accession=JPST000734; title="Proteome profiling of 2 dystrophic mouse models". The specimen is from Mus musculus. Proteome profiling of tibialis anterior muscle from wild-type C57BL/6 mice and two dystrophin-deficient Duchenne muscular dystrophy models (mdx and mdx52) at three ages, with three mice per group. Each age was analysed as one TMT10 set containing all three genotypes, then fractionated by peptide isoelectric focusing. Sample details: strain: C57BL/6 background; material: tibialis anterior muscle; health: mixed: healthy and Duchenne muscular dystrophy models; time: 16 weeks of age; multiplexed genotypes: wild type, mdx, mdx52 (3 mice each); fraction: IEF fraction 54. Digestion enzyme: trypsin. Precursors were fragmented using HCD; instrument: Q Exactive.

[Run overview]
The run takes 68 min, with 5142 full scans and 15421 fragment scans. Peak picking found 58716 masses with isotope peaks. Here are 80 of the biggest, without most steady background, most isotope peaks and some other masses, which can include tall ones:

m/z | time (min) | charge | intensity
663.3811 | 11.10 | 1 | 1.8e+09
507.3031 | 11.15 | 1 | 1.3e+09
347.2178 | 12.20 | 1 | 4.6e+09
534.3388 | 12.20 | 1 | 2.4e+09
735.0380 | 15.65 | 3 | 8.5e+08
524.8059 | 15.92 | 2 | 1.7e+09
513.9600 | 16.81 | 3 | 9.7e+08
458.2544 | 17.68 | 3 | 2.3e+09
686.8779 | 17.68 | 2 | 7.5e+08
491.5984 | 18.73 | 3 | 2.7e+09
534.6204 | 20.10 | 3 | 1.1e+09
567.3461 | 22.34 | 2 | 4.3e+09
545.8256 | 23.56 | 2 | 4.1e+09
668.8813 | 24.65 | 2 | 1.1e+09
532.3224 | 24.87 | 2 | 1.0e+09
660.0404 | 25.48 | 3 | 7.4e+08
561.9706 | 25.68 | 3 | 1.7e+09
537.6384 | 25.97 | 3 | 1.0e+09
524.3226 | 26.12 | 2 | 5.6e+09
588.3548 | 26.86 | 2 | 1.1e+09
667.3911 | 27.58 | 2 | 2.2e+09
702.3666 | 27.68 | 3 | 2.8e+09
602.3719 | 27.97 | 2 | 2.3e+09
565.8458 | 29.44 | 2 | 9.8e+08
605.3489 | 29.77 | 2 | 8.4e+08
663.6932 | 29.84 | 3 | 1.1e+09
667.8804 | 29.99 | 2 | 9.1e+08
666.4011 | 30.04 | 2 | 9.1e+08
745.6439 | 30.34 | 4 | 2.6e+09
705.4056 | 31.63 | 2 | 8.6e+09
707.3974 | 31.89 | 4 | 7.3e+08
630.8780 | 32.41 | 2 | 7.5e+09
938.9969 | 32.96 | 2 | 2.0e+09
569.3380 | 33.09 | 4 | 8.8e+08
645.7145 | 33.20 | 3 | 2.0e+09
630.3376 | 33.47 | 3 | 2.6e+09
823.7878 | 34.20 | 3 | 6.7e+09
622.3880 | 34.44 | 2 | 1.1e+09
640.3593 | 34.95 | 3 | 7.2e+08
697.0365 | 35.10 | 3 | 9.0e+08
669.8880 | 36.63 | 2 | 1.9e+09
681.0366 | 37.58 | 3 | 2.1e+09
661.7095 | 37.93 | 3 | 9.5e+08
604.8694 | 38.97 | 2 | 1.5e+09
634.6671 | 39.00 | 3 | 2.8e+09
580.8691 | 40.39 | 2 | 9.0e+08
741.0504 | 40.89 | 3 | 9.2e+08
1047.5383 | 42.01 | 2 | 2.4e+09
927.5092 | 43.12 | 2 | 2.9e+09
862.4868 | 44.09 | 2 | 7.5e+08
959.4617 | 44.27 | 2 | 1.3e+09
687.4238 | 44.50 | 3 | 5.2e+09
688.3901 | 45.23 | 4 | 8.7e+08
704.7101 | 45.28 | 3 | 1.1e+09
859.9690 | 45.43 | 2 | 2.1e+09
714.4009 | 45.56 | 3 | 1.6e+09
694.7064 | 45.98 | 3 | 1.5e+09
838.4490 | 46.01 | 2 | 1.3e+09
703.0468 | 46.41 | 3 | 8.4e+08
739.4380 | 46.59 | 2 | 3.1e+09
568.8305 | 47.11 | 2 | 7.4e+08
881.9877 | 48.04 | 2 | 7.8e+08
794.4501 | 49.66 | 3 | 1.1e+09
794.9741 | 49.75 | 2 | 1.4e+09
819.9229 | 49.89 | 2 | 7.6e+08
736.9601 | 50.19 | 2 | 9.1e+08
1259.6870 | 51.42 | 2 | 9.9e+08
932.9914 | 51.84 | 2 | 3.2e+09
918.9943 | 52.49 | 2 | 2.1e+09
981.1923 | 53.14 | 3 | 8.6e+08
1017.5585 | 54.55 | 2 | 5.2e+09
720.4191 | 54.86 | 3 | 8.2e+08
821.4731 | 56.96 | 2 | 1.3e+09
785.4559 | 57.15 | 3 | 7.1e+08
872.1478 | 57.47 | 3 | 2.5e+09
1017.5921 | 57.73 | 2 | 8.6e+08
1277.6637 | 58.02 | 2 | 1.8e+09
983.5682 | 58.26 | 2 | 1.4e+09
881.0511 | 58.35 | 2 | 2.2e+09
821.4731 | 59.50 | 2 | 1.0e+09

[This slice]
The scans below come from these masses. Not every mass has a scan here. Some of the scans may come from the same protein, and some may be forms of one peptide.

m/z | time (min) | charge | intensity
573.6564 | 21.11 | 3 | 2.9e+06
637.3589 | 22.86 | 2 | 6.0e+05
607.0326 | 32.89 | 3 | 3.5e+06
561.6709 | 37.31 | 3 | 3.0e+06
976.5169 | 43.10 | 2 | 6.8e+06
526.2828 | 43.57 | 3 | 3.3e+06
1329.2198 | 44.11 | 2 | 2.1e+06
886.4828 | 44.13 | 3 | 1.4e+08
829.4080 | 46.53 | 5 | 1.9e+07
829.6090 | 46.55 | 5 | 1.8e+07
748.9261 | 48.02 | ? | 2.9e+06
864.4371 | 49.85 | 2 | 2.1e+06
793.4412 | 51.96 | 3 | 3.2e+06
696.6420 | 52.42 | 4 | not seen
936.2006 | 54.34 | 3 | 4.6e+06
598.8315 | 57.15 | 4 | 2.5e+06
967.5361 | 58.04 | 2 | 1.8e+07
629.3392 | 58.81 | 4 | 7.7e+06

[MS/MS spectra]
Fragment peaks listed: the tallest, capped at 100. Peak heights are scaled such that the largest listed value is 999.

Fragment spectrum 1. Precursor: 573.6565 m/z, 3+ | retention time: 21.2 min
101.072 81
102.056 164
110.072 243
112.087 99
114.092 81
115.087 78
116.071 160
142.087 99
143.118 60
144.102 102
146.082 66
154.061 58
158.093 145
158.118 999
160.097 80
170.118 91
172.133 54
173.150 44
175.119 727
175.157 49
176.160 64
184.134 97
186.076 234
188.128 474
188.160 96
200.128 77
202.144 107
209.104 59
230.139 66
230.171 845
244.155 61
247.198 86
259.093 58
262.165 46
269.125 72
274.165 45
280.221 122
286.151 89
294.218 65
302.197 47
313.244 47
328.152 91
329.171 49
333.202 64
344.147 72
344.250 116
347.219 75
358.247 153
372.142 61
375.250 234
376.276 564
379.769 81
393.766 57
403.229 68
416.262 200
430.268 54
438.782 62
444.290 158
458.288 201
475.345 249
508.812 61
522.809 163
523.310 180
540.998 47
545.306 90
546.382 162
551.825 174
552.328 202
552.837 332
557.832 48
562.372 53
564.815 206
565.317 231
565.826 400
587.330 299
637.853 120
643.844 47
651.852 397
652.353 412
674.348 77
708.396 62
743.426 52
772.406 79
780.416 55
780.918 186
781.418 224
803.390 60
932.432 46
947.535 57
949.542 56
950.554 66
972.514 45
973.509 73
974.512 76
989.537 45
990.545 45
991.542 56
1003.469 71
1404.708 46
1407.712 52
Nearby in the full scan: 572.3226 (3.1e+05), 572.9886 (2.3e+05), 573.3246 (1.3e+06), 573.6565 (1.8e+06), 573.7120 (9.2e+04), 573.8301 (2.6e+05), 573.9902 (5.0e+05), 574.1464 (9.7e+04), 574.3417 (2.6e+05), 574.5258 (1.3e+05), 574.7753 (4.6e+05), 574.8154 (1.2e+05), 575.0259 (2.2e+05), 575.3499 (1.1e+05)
Peak identities: {"y1 +R": 175.119, "y3 +LQ": 416.262, "y4 +E": 545.306, "y5 +E": 674.348, "y6 +E": 803.390, "y7 +E": 932.432, "y8 +A": 1003.469, "b1^2 +[+229.1629]-K[+229.1629]": 294.218, "b2^2 +Q": 358.247, "b3^2 +A": 393.766, "b4^2 +E": 458.288, "b5^2 +E": 522.809, "b6^2 +E": 587.330, "b7^2 +E": 651.852, "b8^2 +L": 708.396, "y1-NH3": 158.093, "y2-NH3": 286.151, "immonium Q": 101.072, "immonium E": 102.056, "immonium R-NH3": 112.087, "whole tag": 230.171, "b5^2 isotope": 523.310, "b7^2 isotope": 652.353}
Possible sequences:
1. [+229.1629]-K[+229.1629]QAEEEELQR as its M+1 isotope 99%
Protein: Rabenosyn-5 (Rbsn, Q80Y56)

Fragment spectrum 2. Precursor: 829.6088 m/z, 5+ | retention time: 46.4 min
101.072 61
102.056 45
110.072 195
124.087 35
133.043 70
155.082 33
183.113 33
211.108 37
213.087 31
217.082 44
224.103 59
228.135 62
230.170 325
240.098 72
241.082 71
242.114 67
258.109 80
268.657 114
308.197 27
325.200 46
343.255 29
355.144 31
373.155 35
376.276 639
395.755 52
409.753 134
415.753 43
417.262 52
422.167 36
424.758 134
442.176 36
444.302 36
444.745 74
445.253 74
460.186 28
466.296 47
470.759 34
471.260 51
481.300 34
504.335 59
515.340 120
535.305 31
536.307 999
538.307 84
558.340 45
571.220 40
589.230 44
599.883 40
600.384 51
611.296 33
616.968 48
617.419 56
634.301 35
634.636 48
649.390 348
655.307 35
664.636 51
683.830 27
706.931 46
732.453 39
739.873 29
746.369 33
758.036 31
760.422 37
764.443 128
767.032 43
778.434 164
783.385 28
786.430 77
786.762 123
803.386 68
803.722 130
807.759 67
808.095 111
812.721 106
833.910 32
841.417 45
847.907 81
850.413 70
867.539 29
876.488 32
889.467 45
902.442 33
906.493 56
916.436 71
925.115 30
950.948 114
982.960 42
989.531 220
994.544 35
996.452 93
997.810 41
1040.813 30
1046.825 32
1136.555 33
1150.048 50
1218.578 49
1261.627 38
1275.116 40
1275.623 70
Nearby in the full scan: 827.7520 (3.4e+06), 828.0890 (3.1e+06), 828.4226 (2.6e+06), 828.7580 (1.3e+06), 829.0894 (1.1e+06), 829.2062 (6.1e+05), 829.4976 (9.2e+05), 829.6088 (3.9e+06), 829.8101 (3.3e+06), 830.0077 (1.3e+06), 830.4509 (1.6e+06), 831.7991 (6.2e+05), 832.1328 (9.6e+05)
Peak identities: {"y1 +K[+229.1629]": 376.276, "y2 +C[+57.0215]": 536.307, "y2^2": 268.657, "y3 +L": 649.390, "y3^2": 325.200, "y4 +E": 778.434, "y5 +Q": 906.493, "b9^2": 739.873, "b10^2 +S": 783.385, "b11^2 +E": 847.907, "b12^2 +H": 916.436, "b12^3": 611.296, "b13^2 +C[+57.0215]": 996.452, "b13^3": 664.636, "b16^2 +PPL": 1150.048, "b16^3": 767.032, "b17^2 +H": 1218.578, "b17^3": 812.721, "b18^2 +I": 1275.116, "b18^3": 850.413, "y4-H2O": 760.422, "y5-NH3": 889.467, "y5-H2O^2": 444.745, "internal-PG": 155.082, "internal-ES": 217.082, "internal-PGS-H2O": 224.103, "internal-VQ": 228.135, "internal-QE-H2O": 240.098, "internal-PGS": 242.114, "internal-QE": 258.109, "internal-PPL": 308.197, "internal-C[+57.0215]PP": 355.144, "internal-PGSM": 373.155, "internal-PPLH": 445.253, "internal-PGSMS": 460.186, "internal-PPLHI": 558.340, "internal-PGSMSE": 589.230, "immonium Q": 101.072, "immonium E": 102.056, "immonium H": 110.072, "immonium C(cam)": 133.043, "whole tag": 230.170, "b18^2 isotope": 1275.623}
Possible sequences:
1. [+229.1629]-RESEK[+100.0160]ENYLSEHC[+57.0215]PPLHIPGSMSEVQELC[+57.0215]K[+229.1629] as its M+2 isotope 40%
2. none of these 60%
Protein: Troponin I, fast skeletal muscle (Tnni2, P13412), if the peptide is right

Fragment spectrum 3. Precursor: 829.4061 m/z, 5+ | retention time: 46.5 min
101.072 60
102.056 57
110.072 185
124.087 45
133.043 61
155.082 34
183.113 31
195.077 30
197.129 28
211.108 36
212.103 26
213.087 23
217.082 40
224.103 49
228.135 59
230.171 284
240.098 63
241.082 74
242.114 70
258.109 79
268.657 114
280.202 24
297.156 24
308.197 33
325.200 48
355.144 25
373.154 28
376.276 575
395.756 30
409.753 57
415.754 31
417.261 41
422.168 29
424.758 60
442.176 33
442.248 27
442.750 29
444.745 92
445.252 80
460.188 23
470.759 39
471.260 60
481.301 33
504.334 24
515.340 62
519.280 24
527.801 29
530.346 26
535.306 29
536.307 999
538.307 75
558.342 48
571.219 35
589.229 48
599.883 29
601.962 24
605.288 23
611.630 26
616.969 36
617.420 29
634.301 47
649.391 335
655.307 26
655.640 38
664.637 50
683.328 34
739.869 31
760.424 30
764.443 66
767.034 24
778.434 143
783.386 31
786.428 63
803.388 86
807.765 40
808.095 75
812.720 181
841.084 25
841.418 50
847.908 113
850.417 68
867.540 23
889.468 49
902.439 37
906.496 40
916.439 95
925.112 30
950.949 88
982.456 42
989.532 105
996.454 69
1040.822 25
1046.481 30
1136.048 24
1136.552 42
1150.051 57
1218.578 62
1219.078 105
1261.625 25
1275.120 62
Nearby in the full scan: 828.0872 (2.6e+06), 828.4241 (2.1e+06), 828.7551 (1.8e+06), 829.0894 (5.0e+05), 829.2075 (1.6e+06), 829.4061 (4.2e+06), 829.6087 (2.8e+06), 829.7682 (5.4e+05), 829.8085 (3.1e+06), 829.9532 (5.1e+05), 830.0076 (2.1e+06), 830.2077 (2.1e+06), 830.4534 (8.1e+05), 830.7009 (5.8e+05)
Peak identities: {"y1 +K[+229.1629]": 376.276, "y2 +C[+57.0215]": 536.307, "y2^2": 268.657, "y3 +L": 649.391, "y3^2": 325.200, "y4 +E": 778.434, "y5 +Q": 906.496, "b8^2": 683.328, "b9^2 +L": 739.869, "b10^2 +S": 783.386, "b11^2 +E": 847.908, "b12^2 +H": 916.439, "b13^2 +C[+57.0215]": 996.454, "b13^3": 664.637, "b16^2 +PPL": 1150.051, "b16^3": 767.034, "b17^2 +H": 1218.578, "b17^3": 812.720, "b18^2 +I": 1275.120, "b18^3": 850.417, "b24^3": 1046.481, "y2-NH3": 519.280, "y4-H2O": 760.424, "y5-NH3": 889.468, "y5-H2O^2": 444.745, "internal-PG": 155.082, "internal-ES": 217.082, "internal-PGS-H2O": 224.103, "internal-VQ": 228.135, "internal-QE-H2O": 240.098, "internal-PGS": 242.114, "internal-QE": 258.109, "internal-PPL": 308.197, "internal-C[+57.0215]PP": 355.144, "internal-PGSM": 373.154, "internal-PGSMS": 460.188, "internal-PPLHI": 558.342, "internal-PGSMSE": 589.229, "immonium Q": 101.072, "immonium E": 102.056, "immonium H": 110.072, "immonium C(cam)": 133.043, "whole tag": 230.171, "b17^2 isotope": 1219.078}
Possible sequences:
1. [+229.1629]-RESEK[+100.0160]ENYLSEHC[+57.0215]PPLHIPGSMSEVQELC[+57.0215]K[+229.1629] as its M+1 isotope 85%
2. [+229.1629]-RESEK[+100.0160]ENYLSEHC[+57.0215]PPLHIPGSMSEVQ[+0.9840]ELC[+57.0215]K[+229.1629] 5%
The 1 Da shift has two readings: isotope or deamidation.
Protein: Troponin I, fast skeletal muscle (Tnni2, P13412)

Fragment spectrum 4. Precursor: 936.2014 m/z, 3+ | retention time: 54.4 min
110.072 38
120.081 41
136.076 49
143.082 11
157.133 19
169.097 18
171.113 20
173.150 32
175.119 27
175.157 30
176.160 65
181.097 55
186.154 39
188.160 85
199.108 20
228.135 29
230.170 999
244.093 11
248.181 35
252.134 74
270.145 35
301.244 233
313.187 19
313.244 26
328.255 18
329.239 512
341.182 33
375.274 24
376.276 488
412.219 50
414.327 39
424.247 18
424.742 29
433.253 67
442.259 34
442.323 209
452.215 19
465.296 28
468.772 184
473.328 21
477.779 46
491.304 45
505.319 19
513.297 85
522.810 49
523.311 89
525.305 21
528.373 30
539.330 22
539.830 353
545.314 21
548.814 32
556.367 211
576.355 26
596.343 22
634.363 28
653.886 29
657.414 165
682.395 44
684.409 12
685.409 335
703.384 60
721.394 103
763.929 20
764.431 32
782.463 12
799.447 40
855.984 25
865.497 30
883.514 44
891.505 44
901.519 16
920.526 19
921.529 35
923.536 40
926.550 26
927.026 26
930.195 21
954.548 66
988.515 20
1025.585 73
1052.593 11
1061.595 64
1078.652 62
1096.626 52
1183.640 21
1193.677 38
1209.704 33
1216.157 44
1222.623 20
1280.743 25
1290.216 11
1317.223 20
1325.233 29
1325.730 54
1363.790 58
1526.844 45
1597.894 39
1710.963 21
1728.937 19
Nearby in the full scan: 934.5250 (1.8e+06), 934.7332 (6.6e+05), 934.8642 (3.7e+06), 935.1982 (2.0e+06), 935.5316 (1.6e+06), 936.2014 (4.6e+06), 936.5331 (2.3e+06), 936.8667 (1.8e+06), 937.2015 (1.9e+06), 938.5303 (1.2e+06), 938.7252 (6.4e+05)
Peak identities: {"y1 +K[+229.1629]": 376.276, "y2 +D": 491.304, "y3 +E[+14.0157]": 634.363, "y4 +S": 721.394, "y5 +K[+229.1629]": 1078.652, "y5^2": 539.830, "y6 +D": 1193.677, "y7^2 +L": 653.886, "y8 +G": 1363.790, "y8^2": 682.395, "y9 +Y": 1526.844, "y9^2": 763.929, "y10 +A": 1597.894, "y10^2": 799.447, "y11 +L": 1710.963, "y11^2": 855.984, "y12^2 +A": 891.505, "y13^2 +A": 927.026, "y16^2 +PTA": 1061.595, "b1 +[+229.1629]-V": 329.239, "b2 +I": 442.323, "b3 +N": 556.367, "b4 +E": 685.409, "b5 +P": 782.463, "b6 +T": 883.514, "b7 +A": 954.548, "b8 +A": 1025.585, "b9 +A": 1096.626, "b10 +L": 1209.704, "b11 +A": 1280.743, "b15": 1728.937, "b19^2": 1216.157, "y4-H2O": 703.384, "y16-H2O^2": 1052.593, "b6-H2O": 865.497, "a1": 301.244, "a2": 414.327, "a3": 528.373, "a4": 657.414, "a7": 926.550, "precursor-H2O^3": 930.195, "internal-AA": 143.082, "internal-GL": 171.113, "internal-PT-H2O": 181.097, "internal-PT": 199.108, "internal-IN": 228.135, "internal-NE": 244.093, "internal-PTA-H2O": 252.134, "internal-PTA": 270.145, "internal-PTAA": 341.182, "internal-PTAAA": 412.219, "internal-PTAAAL": 525.305, "immonium Y": 136.076, "whole tag": 230.170, "y9^2 isotope": 764.431}
Possible sequences:
1. [+229.1629]-VINEPTAAALAYGLDK[+229.1629]SE[+14.0157]DK[+229.1629] 80%
2. [+229.1629]-VINEPTAAALAYGLDK[+229.1629]SED[+14.0157]K[+229.1629] 5%
The fragments leave the site open.
Protein: Stress-70 protein, mitochondrial (Hspa9, P38647)

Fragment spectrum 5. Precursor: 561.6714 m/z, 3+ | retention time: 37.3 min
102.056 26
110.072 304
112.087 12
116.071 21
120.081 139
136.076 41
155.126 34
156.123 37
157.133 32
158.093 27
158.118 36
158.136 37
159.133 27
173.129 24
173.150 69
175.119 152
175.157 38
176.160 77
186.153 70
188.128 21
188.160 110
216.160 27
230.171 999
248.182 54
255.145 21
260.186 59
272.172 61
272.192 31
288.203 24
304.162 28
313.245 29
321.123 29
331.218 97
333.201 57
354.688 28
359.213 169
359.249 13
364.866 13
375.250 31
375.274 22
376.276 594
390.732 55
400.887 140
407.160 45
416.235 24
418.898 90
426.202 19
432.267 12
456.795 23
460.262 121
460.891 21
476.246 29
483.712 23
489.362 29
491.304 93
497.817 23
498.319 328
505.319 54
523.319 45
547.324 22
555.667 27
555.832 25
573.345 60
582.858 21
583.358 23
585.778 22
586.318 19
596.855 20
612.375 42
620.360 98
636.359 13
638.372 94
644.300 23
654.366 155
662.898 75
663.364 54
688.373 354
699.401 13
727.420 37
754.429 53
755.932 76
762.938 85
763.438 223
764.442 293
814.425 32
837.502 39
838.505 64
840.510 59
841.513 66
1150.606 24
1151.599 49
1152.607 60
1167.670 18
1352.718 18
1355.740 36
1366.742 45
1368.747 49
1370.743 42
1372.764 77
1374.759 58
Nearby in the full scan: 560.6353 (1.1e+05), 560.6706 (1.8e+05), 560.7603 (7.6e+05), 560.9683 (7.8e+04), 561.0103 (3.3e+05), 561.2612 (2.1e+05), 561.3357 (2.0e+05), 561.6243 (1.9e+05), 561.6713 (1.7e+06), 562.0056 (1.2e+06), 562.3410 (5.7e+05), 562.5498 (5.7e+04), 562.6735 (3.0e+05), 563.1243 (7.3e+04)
Peak identities: {"y1 +K[+229.1629]": 376.276, "y2 +D": 491.304, "y3 +F": 638.372, "y4^2 +K[+229.1629]": 498.319, "y5^2 +D": 555.832, "y6^2 +L": 612.375, "y7^2 +T": 662.898, "b1 +[+229.1629]-E": 359.213, "b2 +T": 460.262, "b3 +L": 573.345, "b4 +D": 688.373, "b5^2 +K[+229.1629]": 523.319, "b6^2 +F": 596.855, "b7^2 +D": 654.366, "y1-NH3": 359.249, "y3-H2O": 620.360, "y5-NH3^2": 547.324, "a1": 331.218, "a2": 432.267, "precursor-H2O^3": 555.667, "immonium E": 102.056, "immonium F": 120.081, "whole tag": 230.171}
Possible sequences:
1. [+229.1629]-ETLDK[+229.1629]FDK[+229.1629] 99%
Protein: Myoglobin (Mb, P04247)

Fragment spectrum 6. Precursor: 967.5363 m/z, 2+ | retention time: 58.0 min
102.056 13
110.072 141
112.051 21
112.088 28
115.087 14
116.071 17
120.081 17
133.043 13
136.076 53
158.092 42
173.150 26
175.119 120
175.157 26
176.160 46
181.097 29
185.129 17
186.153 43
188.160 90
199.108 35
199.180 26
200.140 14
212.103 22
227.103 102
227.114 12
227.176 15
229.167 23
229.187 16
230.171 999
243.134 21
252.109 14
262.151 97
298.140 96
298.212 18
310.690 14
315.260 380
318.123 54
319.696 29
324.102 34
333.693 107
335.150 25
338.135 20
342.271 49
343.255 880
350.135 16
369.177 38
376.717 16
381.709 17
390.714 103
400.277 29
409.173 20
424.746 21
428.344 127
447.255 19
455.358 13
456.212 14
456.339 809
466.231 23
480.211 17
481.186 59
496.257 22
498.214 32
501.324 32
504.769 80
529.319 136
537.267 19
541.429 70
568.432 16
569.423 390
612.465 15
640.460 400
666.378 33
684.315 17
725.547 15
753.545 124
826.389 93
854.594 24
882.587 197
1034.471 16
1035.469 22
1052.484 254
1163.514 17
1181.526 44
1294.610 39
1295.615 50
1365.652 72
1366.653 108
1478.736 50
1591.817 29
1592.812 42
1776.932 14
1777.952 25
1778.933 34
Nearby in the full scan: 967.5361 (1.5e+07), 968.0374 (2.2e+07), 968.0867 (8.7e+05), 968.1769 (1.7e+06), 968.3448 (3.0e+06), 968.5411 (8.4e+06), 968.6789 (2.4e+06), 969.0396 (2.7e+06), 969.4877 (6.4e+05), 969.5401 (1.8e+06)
Peak identities: {"y1 +R": 175.119, "y2 +C[+57.0215]": 335.150, "y3 +Y": 498.214, "y5 +SV": 684.315, "y7 +AA": 826.389, "y9 +PE": 1052.484, "y10 +E": 1181.526, "y11 +L": 1294.610, "y12 +A": 1365.652, "y13 +I": 1478.736, "y14 +L": 1591.817, "b1 +[+229.1629]-L": 343.255, "b2 +L": 456.339, "b3 +I": 569.423, "b4 +A": 640.460, "b5 +L": 753.545, "b6 +E": 882.587, "y1-NH3": 158.092, "y2-NH3": 318.123, "y3-NH3": 481.186, "y9-H2O": 1034.471, "y10-H2O": 1163.514, "a1": 315.260, "a2": 428.344, "a3": 541.429, "a4": 612.465, "a5": 725.547, "a6": 854.594, "internal-IA": 185.129, "internal-EP-CO": 199.108, "internal-LI-CO": 199.180, "internal-EP": 227.103, "internal-LI": 227.176, "internal-LE": 243.134, "internal-PEA": 298.140, "internal-LIA": 298.212, "internal-YC[+57.0215]": 324.102, "internal-PEAA": 369.177, "internal-PEAAS": 456.212, "immonium E": 102.056, "immonium R-NH3": 112.088, "immonium C(cam)": 133.043, "immonium Y": 136.076, "whole tag": 230.171, "y11 isotope": 1295.615, "y12 isotope": 1366.653, "y14 isotope": 1592.812}
Possible sequences:
1. [+229.1629]-LLIALEPEAASVYC[+57.0215]R 99%
Protein: Heat shock 70 kDa protein 12B (Hspa12b, Q9CZJ2)

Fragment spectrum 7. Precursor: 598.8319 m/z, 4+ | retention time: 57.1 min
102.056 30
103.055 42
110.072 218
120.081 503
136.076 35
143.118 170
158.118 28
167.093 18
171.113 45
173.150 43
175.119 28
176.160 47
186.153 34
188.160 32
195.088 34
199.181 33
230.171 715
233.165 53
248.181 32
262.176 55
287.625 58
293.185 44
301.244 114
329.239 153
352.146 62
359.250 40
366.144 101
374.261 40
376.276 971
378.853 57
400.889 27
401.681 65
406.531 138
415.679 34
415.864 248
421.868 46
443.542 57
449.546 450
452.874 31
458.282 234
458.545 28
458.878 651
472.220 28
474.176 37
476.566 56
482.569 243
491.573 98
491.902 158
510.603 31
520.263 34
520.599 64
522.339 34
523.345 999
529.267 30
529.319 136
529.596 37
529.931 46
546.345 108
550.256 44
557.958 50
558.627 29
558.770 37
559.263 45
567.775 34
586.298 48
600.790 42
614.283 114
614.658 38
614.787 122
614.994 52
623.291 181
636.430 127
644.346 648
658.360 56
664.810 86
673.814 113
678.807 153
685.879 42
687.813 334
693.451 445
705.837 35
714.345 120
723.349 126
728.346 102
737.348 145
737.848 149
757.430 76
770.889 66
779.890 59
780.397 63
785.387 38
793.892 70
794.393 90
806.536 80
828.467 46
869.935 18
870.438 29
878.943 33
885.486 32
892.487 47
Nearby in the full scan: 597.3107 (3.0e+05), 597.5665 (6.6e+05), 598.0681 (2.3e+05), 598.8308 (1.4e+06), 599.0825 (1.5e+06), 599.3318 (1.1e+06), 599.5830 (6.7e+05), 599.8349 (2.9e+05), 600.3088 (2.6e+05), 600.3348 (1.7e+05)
Peak identities: no assignments
Possible sequences: not identified

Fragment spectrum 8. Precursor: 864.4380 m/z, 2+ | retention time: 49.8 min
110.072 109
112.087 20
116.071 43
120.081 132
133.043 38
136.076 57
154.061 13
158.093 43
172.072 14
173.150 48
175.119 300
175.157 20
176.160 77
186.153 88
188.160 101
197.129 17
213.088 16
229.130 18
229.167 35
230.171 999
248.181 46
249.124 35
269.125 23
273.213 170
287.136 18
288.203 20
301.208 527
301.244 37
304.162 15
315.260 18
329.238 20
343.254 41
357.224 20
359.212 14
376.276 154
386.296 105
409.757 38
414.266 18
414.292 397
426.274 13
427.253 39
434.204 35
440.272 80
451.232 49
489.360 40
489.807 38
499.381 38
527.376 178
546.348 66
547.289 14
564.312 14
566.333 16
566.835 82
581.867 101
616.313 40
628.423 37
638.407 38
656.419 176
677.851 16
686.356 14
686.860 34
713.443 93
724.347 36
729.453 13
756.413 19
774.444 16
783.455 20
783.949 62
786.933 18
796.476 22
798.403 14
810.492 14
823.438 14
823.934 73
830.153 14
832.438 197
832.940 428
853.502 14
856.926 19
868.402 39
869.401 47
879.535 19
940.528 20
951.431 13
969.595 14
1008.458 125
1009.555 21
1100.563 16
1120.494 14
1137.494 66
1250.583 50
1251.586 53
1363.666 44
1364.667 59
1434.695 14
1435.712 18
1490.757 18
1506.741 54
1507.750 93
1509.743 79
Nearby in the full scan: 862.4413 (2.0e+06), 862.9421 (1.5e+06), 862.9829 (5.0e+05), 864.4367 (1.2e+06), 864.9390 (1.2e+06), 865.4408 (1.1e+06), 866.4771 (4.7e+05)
Peak identities: {"y1 +R": 175.119, "y2 +E": 304.162, "y3 +F": 451.232, "y4 +L": 564.312, "y5 +C[+57.0215]": 724.347, "y7 +GS": 868.402, "b1 +[+229.1629]-A": 301.208, "b2 +L": 414.292, "b3 +L": 527.376, "b4 +E": 656.419, "b5 +G": 713.443, "y1-NH3": 158.093, "y2-NH3": 287.136, "y3-NH3": 434.204, "y4-NH3": 547.289, "y8-CH4SO": 951.431, "y9-CH4SO": 1008.458, "y10-CH4SO": 1137.494, "y11-CH4SO": 1250.583, "y12-CH4SO": 1363.666, "b4-H2O": 638.407, "b6-CH4SO": 796.476, "b7-CH4SO": 853.502, "b8-CH4SO": 940.528, "b9-CH4SO": 1100.563, "a1": 273.213, "a2": 386.296, "a3": 499.381, "a4": 628.423, "precursor-CH4SO^2": 832.438, "immonium R-NH3": 112.087, "immonium F": 120.081, "immonium C(cam)": 133.043, "whole tag": 230.171, "y11-CH4SO isotope": 1251.586, "y12-CH4SO isotope": 1364.667}
Possible sequences:
1. [+229.1629]-ALLEGM[+15.9949]GSC[+57.0215]LFER 99%
Protein: Disintegrin and metalloproteinase domain-containing protein 15 (Adam15, O88839)

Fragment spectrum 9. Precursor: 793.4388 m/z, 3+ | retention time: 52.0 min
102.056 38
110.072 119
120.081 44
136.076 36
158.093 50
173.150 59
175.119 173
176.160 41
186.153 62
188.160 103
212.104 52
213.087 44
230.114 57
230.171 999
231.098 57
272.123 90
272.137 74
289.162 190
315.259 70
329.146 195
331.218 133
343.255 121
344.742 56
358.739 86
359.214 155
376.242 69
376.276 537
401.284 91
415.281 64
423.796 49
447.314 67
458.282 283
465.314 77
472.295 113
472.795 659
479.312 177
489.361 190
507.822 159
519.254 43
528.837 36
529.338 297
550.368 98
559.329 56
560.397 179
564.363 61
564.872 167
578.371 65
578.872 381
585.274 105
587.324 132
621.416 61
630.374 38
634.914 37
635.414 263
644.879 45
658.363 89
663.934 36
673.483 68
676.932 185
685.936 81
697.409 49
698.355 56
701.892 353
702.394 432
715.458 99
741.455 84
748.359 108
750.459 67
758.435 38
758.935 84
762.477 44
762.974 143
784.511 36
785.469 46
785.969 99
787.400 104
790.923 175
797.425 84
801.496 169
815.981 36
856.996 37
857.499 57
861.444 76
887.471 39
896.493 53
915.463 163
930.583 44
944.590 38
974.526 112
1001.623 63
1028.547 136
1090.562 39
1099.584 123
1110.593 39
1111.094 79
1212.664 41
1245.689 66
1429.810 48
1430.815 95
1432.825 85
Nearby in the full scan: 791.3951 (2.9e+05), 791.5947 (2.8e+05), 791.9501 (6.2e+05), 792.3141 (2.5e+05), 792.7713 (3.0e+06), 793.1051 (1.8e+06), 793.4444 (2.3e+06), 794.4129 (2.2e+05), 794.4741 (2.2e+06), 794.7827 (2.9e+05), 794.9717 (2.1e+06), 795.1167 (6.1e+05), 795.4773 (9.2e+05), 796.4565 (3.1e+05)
Peak identities: {"y1 +R": 175.119, "y2 +N": 289.162, "y4 +TE": 519.254, "y6 +TQ": 748.359, "y7 +L": 861.444, "y8 +L": 974.526, "b1 +[+229.1629]-E": 359.214, "b2^2 +K[+229.1629]": 358.739, "b3^2 +L": 415.281, "b4^2 +Q": 479.312, "b5^2 +G": 507.822, "b6^2 +L": 564.363, "b8^2 +C[+57.0215]D": 701.892, "b9^2 +L": 758.435, "y1-NH3": 158.093, "y2-NH3": 272.137, "b11-NH3^2": 856.996, "a1": 331.218, "immonium E": 102.056, "whole tag": 230.171, "b8^2 isotope": 702.394, "b9^2 isotope": 758.935, "b11-NH3^2 isotope": 857.499}
Possible sequences:
1. [+229.1629]-EK[+229.1629]LQGLC[+57.0215]DLLTQTENR as its M+2 isotope 99%
Protein: Dystonin (Dst, Q91ZU6)

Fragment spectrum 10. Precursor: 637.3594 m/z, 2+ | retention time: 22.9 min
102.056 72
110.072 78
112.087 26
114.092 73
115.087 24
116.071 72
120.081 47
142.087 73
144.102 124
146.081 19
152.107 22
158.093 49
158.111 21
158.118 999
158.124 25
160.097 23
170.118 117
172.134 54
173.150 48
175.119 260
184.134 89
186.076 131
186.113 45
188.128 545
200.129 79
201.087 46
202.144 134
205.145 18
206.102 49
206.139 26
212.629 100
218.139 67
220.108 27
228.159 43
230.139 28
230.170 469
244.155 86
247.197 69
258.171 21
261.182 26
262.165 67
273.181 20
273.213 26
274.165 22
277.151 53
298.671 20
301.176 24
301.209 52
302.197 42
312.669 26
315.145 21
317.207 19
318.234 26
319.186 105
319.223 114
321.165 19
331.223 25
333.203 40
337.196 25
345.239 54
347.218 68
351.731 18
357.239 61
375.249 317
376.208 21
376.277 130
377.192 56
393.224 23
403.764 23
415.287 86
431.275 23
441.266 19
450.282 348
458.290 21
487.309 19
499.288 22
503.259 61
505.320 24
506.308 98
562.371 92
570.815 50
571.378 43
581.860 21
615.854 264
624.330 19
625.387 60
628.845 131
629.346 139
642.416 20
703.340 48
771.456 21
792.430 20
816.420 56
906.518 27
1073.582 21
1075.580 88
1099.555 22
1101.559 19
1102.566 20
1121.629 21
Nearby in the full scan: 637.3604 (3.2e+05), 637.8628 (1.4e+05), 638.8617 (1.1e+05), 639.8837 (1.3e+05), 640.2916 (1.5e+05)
Peak identities: {"y1 +R": 175.119, "y4 +QAE": 503.259, "y6 +AE": 703.340, "y7 +L": 816.420, "b1 +[+229.1629]-A": 301.209, "b2 +R[+0.9840]": 458.290, "b3 +L": 571.378, "b4 +A": 642.416, "b5 +E": 771.456, "y1-NH3": 158.093, "b2-NH3": 441.266, "b4-NH3": 625.387, "a1": 273.213, "precursor-NH3^2": 628.845, "immonium E": 102.056, "immonium R-NH3": 112.087, "whole tag": 230.170, "precursor-NH3^2 isotope": 629.346}
Possible sequences:
1. [+229.1629]-AR[+0.9840]LAEQAER 40%
2. none of these 60%
Protein: 14-3-3 protein gamma (Ywhag, P61982) (or a close relative), if the peptide is right

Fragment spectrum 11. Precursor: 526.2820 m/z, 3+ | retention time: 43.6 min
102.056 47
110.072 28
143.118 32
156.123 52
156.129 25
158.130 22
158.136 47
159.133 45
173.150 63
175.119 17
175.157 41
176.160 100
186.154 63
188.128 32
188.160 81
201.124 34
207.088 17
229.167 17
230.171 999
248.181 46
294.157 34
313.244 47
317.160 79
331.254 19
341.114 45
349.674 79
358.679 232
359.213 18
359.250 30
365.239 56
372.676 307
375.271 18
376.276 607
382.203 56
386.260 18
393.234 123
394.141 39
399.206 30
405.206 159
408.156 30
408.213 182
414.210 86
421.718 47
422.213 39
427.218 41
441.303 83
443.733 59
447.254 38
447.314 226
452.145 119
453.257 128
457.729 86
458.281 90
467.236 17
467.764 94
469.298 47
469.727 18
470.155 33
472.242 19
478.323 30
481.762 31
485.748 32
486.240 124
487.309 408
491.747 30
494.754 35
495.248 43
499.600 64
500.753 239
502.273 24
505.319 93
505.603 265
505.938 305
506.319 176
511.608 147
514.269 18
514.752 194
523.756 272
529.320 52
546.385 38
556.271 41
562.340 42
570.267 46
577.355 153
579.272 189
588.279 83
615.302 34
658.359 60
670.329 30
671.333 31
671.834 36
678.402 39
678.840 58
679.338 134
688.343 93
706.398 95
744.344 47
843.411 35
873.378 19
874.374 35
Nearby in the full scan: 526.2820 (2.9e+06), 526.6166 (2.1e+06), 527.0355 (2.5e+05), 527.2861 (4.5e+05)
Peak identities: {"y1 +K[+229.1629]": 376.276, "y2 +E": 505.319, "y3 +G": 562.340, "b1 +[+229.1629]-Y": 393.234, "b2 +L": 506.319, "b3 +A": 577.355, "b4 +E[+37.9469]": 744.344, "b5 +V": 843.411, "y1-NH3": 359.250, "y2-H2O": 487.309, "a1": 365.239, "a2": 478.323, "immonium E": 102.056, "whole tag": 230.171}
Possible sequences:
1. [+229.1629]-YLAEVATGEK[+229.1629] with a calcium ion in place of two protons (+37.947 Da) (unlocalised) 90%
Protein: 14-3-3 protein gamma (Ywhag, P61982)

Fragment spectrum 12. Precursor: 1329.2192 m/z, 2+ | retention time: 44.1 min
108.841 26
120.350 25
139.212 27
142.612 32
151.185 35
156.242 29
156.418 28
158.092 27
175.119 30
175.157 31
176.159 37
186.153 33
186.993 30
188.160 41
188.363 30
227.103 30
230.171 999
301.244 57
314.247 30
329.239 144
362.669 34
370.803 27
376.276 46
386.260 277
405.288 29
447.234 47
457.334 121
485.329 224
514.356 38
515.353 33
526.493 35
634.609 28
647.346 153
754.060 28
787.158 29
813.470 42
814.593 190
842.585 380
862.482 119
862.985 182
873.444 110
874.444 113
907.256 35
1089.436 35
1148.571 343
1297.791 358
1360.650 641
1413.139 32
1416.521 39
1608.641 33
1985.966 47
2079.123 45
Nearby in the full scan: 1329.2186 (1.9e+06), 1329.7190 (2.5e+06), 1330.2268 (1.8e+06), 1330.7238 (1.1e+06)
Peak identities: {"y1 +R": 175.119, "y5": 447.234, "y7 +LS": 647.346, "y9 +PE": 873.444, "y11 +FQ": 1148.571, "y13 +PD": 1360.650, "b1 +[+229.1629]-V": 329.239, "b2 +G": 386.260, "b3 +V": 485.329, "b4 +K[+229.1629]": 842.585, "b9": 1297.791, "y1-NH3": 158.092, "a1": 301.244, "a3": 457.334, "a4": 814.593, "internal-PE": 227.103, "internal-GVK[+229.1629]": 514.356, "whole tag": 230.171, "y9 isotope": 874.444}
Possible sequences:
1. [+229.1629]-VGVK[+229.1629]PVGSDPDFQPELSGAGSR 90%
Protein: Thioredoxin-like protein 1 (Txnl1, Q8CDN6)

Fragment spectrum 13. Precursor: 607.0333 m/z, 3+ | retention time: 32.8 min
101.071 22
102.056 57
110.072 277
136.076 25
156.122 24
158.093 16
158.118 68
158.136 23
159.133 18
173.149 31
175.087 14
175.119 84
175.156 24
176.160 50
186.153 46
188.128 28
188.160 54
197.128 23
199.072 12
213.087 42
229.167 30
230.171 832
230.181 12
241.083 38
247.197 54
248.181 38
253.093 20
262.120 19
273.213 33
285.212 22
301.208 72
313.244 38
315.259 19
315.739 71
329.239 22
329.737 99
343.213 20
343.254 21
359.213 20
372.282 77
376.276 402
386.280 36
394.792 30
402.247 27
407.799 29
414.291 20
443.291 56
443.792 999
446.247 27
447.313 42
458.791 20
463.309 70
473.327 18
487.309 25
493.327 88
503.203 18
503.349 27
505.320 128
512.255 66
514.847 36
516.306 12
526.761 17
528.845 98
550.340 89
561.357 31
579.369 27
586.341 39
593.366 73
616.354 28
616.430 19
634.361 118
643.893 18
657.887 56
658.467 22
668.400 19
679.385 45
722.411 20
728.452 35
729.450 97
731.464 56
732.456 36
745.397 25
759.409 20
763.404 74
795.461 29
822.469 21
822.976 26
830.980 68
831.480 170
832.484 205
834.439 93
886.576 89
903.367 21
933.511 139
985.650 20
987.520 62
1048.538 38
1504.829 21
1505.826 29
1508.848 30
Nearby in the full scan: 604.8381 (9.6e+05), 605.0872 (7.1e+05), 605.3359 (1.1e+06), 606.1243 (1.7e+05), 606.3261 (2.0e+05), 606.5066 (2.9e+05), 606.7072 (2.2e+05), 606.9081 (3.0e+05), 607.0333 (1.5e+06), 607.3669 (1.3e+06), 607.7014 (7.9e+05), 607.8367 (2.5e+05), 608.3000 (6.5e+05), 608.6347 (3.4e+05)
Peak identities: {"y1 +K[+229.1629]": 376.276, "y2 +E": 505.320, "y3 +E": 634.361, "y4 +E": 763.404, "y5 +A": 834.439, "y6 +V": 933.511, "y7 +D": 1048.538, "b1 +[+229.1629]-A": 301.208, "b2 +K[+229.1629]": 658.467, "b2^2": 329.737, "b3^2 +I": 386.280, "b4 +D": 886.576, "b4^2": 443.792, "b5 +V": 985.650, "b5^2": 493.327, "b6^2 +A": 528.845, "b7^2 +E": 593.366, "b8^2 +E": 657.887, "b9^2 +E": 722.411, "y2-H2O": 487.309, "y3-H2O": 616.354, "y4-H2O": 745.397, "a1": 273.213, "immonium E": 102.056, "whole tag": 230.171}
Possible sequences:
1. [+229.1629]-AK[+229.1629]IDVAEEEK[+229.1629] 99%
Protein: Troponin I, fast skeletal muscle (Tnni2, P13412)

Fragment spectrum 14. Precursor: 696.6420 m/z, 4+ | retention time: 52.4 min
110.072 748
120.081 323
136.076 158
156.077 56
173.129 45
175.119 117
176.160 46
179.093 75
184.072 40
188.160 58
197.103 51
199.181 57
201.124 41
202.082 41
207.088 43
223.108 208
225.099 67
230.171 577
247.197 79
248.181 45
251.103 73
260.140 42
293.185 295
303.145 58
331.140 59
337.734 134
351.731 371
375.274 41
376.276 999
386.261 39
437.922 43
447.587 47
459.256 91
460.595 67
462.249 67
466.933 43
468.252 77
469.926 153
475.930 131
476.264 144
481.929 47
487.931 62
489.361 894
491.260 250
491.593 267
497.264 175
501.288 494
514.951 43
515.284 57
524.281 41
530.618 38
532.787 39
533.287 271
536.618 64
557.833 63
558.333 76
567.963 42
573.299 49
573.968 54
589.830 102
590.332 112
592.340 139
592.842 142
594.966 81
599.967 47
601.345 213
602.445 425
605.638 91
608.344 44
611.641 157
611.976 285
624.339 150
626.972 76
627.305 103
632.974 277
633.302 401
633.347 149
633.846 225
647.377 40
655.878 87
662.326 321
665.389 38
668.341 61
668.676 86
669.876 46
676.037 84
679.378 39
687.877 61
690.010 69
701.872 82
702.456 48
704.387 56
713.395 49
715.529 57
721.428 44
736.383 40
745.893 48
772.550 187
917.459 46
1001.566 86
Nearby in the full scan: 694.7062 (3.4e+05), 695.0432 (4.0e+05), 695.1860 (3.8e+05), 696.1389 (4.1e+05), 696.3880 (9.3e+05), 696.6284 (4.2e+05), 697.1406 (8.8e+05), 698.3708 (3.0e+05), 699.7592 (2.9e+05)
Peak identities: {"y1 +K[+229.1629]": 376.276, "y2 +L": 489.361, "y3 +L": 602.445, "y4 +L": 715.529, "y5 +G": 772.550, "b2 +[+229.1629]-K[+229.1629]D": 702.456, "b2^2": 351.731, "b5^2 +M[+15.9949]TD": 533.287, "b6^2 +I": 589.830, "b7^2 +S": 633.347, "b8^2 +H": 701.872, "b8^3": 468.252, "b9^3 +S": 497.264, "b12^3 +YED": 632.974, "b5-CH4SO": 1001.566, "b5-H2O^2": 524.281, "b7-H2O^2": 624.339, "b9-H2O^2": 736.383, "immonium H": 110.072, "immonium Y": 136.076, "whole tag": 230.171, "b6^2 isotope": 590.332, "b12^3 isotope": 633.302, "b7^2 isotope": 633.846}
Possible sequences:
1. [+229.1629]-K[+229.1629]DM[+15.9949]TDISHSYEDLGLLLK[+229.1629] as its M+2 isotope 99%
Protein: Dystonin (Dst, Q91ZU6)

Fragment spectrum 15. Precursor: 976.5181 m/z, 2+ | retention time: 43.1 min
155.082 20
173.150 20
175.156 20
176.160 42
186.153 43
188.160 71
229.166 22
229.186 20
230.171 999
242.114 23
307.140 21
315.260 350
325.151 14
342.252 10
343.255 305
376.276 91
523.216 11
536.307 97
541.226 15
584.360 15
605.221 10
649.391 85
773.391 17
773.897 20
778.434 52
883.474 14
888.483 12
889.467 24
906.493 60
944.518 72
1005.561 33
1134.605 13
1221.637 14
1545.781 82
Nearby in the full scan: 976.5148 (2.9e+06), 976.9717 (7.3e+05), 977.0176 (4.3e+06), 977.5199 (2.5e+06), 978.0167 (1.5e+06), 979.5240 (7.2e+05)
Peak identities: {"y1 +K[+229.1629]": 376.276, "y2 +C[+57.0215]": 536.307, "y3 +L": 649.391, "y4 +E": 778.434, "y5 +Q": 906.493, "y6 +V": 1005.561, "y7 +E": 1134.605, "y8 +S": 1221.637, "b1 +[+229.1629]-I": 343.255, "b4 +PGS": 584.360, "y5-H2O": 888.483, "y5-NH3": 889.467, "y12-CH4SO": 1545.781, "b7-CH4SO": 883.474, "a1": 315.260, "precursor-CH4SO^2": 944.518, "internal-PG": 155.082, "internal-PGS": 242.114, "internal-PGSM[+15.9949]SE": 605.221, "whole tag": 230.171}
Possible sequences:
1. [+229.1629]-IPGSM[+15.9949]SEVQELC[+57.0215]K[+229.1629] 95%
Protein: Troponin I, fast skeletal muscle (Tnni2, P13412)

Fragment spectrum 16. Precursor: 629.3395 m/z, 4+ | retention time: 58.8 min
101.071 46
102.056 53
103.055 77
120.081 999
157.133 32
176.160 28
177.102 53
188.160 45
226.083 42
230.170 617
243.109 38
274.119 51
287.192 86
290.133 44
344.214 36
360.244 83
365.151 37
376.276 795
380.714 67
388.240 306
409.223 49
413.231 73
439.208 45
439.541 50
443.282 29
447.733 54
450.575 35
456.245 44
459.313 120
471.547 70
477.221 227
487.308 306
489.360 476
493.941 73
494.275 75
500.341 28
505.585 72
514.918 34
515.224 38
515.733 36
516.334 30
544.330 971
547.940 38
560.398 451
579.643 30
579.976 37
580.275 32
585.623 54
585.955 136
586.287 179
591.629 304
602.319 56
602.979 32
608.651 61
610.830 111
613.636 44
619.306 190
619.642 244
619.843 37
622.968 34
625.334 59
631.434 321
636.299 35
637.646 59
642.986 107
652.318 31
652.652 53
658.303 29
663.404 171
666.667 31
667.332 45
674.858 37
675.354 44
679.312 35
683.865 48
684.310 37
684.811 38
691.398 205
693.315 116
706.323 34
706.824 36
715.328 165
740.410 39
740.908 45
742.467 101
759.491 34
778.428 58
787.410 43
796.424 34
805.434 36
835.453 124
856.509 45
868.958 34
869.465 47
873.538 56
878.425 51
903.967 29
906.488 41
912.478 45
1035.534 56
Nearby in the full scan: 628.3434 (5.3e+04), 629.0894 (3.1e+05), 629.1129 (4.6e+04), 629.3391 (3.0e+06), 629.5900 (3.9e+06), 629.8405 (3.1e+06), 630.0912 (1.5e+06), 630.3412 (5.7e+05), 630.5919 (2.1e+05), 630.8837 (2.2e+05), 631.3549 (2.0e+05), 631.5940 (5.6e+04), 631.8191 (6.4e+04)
Peak identities: {"y1 +K[+229.1629]": 376.276, "y2 +L": 489.360, "y3 +A": 560.398, "y4 +A": 631.434, "y5 +Q": 759.491, "y6 +N": 873.538, "y10^2": 683.865, "y11^2 +L": 740.410, "y14^2 +GAE": 868.958, "y15^2 +S": 912.478, "b1 +[+229.1629]-G": 287.192, "b2 +T": 388.240, "b3 +V": 487.308, "b4 +G": 544.330, "b5 +F": 691.398, "b6 +S": 778.428, "b7 +G": 835.453, "b8 +A": 906.488, "b9 +E": 1035.534, "y5-NH3": 742.467, "y6-NH3": 856.509, "y10-H2O^2": 674.858, "y10-NH3^2": 675.354, "y15-NH3^2": 903.967, "a2": 360.244, "a3": 459.313, "a4": 516.334, "a5": 663.404, "internal-NQ": 243.109, "immonium Q": 101.071, "immonium E": 102.056, "immonium F": 120.081, "whole tag": 230.170, "y11^2 isotope": 740.908, "y14^2 isotope": 869.465}
Possible sequences:
1. [+229.1629]-GTVGFSGAELENLVNQAALK[+229.1629], carrying a calcium ion in place of two protons (+37.947 Da) at an undetermined site 90%
Protein: ATP-dependent zinc metalloprotease YME1L1 (Yme1l1, O88967)

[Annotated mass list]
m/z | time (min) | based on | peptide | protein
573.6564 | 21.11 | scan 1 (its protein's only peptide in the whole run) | [+229.1629]-K[+229.1629]QAEEEELQR as its M+1 isotope | Rbsn (rests on one peptide)
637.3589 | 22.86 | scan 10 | [+229.1629]-AR[+0.9840]LAEQAER (only a guess) | Ywhag (or a close relative), if the peptide is right
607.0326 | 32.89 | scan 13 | [+229.1629]-AK[+229.1629]IDVAEEEK[+229.1629] | Tnni2
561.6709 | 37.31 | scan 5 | [+229.1629]-ETLDK[+229.1629]FDK[+229.1629] | Mb
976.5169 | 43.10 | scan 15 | [+229.1629]-IPGSM[+15.9949]SEVQELC[+57.0215]K[+229.1629] | Tnni2
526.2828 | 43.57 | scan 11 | [+229.1629]-YLAEVATGEK[+229.1629] with a calcium ion in place of two protons (+37.947 Da); the site is not settled | Ywhag
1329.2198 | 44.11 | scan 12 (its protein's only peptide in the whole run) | [+229.1629]-VGVK[+229.1629]PVGSDPDFQPELSGAGSR | Txnl1 (rests on one peptide)
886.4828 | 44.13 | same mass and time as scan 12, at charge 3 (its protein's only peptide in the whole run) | [+229.1629]-VGVK[+229.1629]PVGSDPDFQPELSGAGSR | Txnl1 (rests on one peptide)
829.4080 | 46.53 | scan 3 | [+229.1629]-RESEK[+100.0160]ENYLSEHC[+57.0215]PPLHIPGSMSEVQELC[+57.0215]K[+229.1629] as its M+1 isotope | Tnni2
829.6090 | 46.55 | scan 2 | [+229.1629]-RESEK[+100.0160]ENYLSEHC[+57.0215]PPLHIPGSMSEVQELC[+57.0215]K[+229.1629] as its M+2 isotope (only a guess) | Tnni2, if the peptide is right
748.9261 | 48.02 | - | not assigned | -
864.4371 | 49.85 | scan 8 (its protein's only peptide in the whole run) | [+229.1629]-ALLEGM[+15.9949]GSC[+57.0215]LFER | Adam15 (rests on one peptide)
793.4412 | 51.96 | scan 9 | [+229.1629]-EK[+229.1629]LQGLC[+57.0215]DLLTQTENR as its M+2 isotope | Dst
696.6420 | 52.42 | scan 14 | [+229.1629]-K[+229.1629]DM[+15.9949]TDISHSYEDLGLLLK[+229.1629] as its M+2 isotope | Dst
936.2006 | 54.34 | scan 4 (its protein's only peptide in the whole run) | [+229.1629]-VINEPTAAALAYGLDK[+229.1629]SE[+14.0157]DK[+229.1629] (site uncertain) | Hspa9 (rests on one peptide)
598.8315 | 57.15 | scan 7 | not assigned | -
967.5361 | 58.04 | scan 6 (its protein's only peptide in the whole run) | [+229.1629]-LLIALEPEAASVYC[+57.0215]R | Hspa12b (rests on one peptide)
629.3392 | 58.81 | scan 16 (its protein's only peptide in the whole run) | [+229.1629]-GTVGFSGAELENLVNQAALK[+229.1629], carrying a calcium ion in place of two protons (+37.947 Da) at an undetermined site | Yme1l1 (rests on one peptide)

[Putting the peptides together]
- Scans 3, 13 and 15: 3 peptides of Troponin I, fast skeletal muscle (Tnni2, P13412). These scans cover residues 37-66 and 70-79 of its 182 residues. Scan 2 may belong here too.
- Scans 9 and 14: 2 peptides of Dystonin (Dst, Q91ZU6). These scans cover residues 3573-3588 and 4416-4433 of its 7393 residues.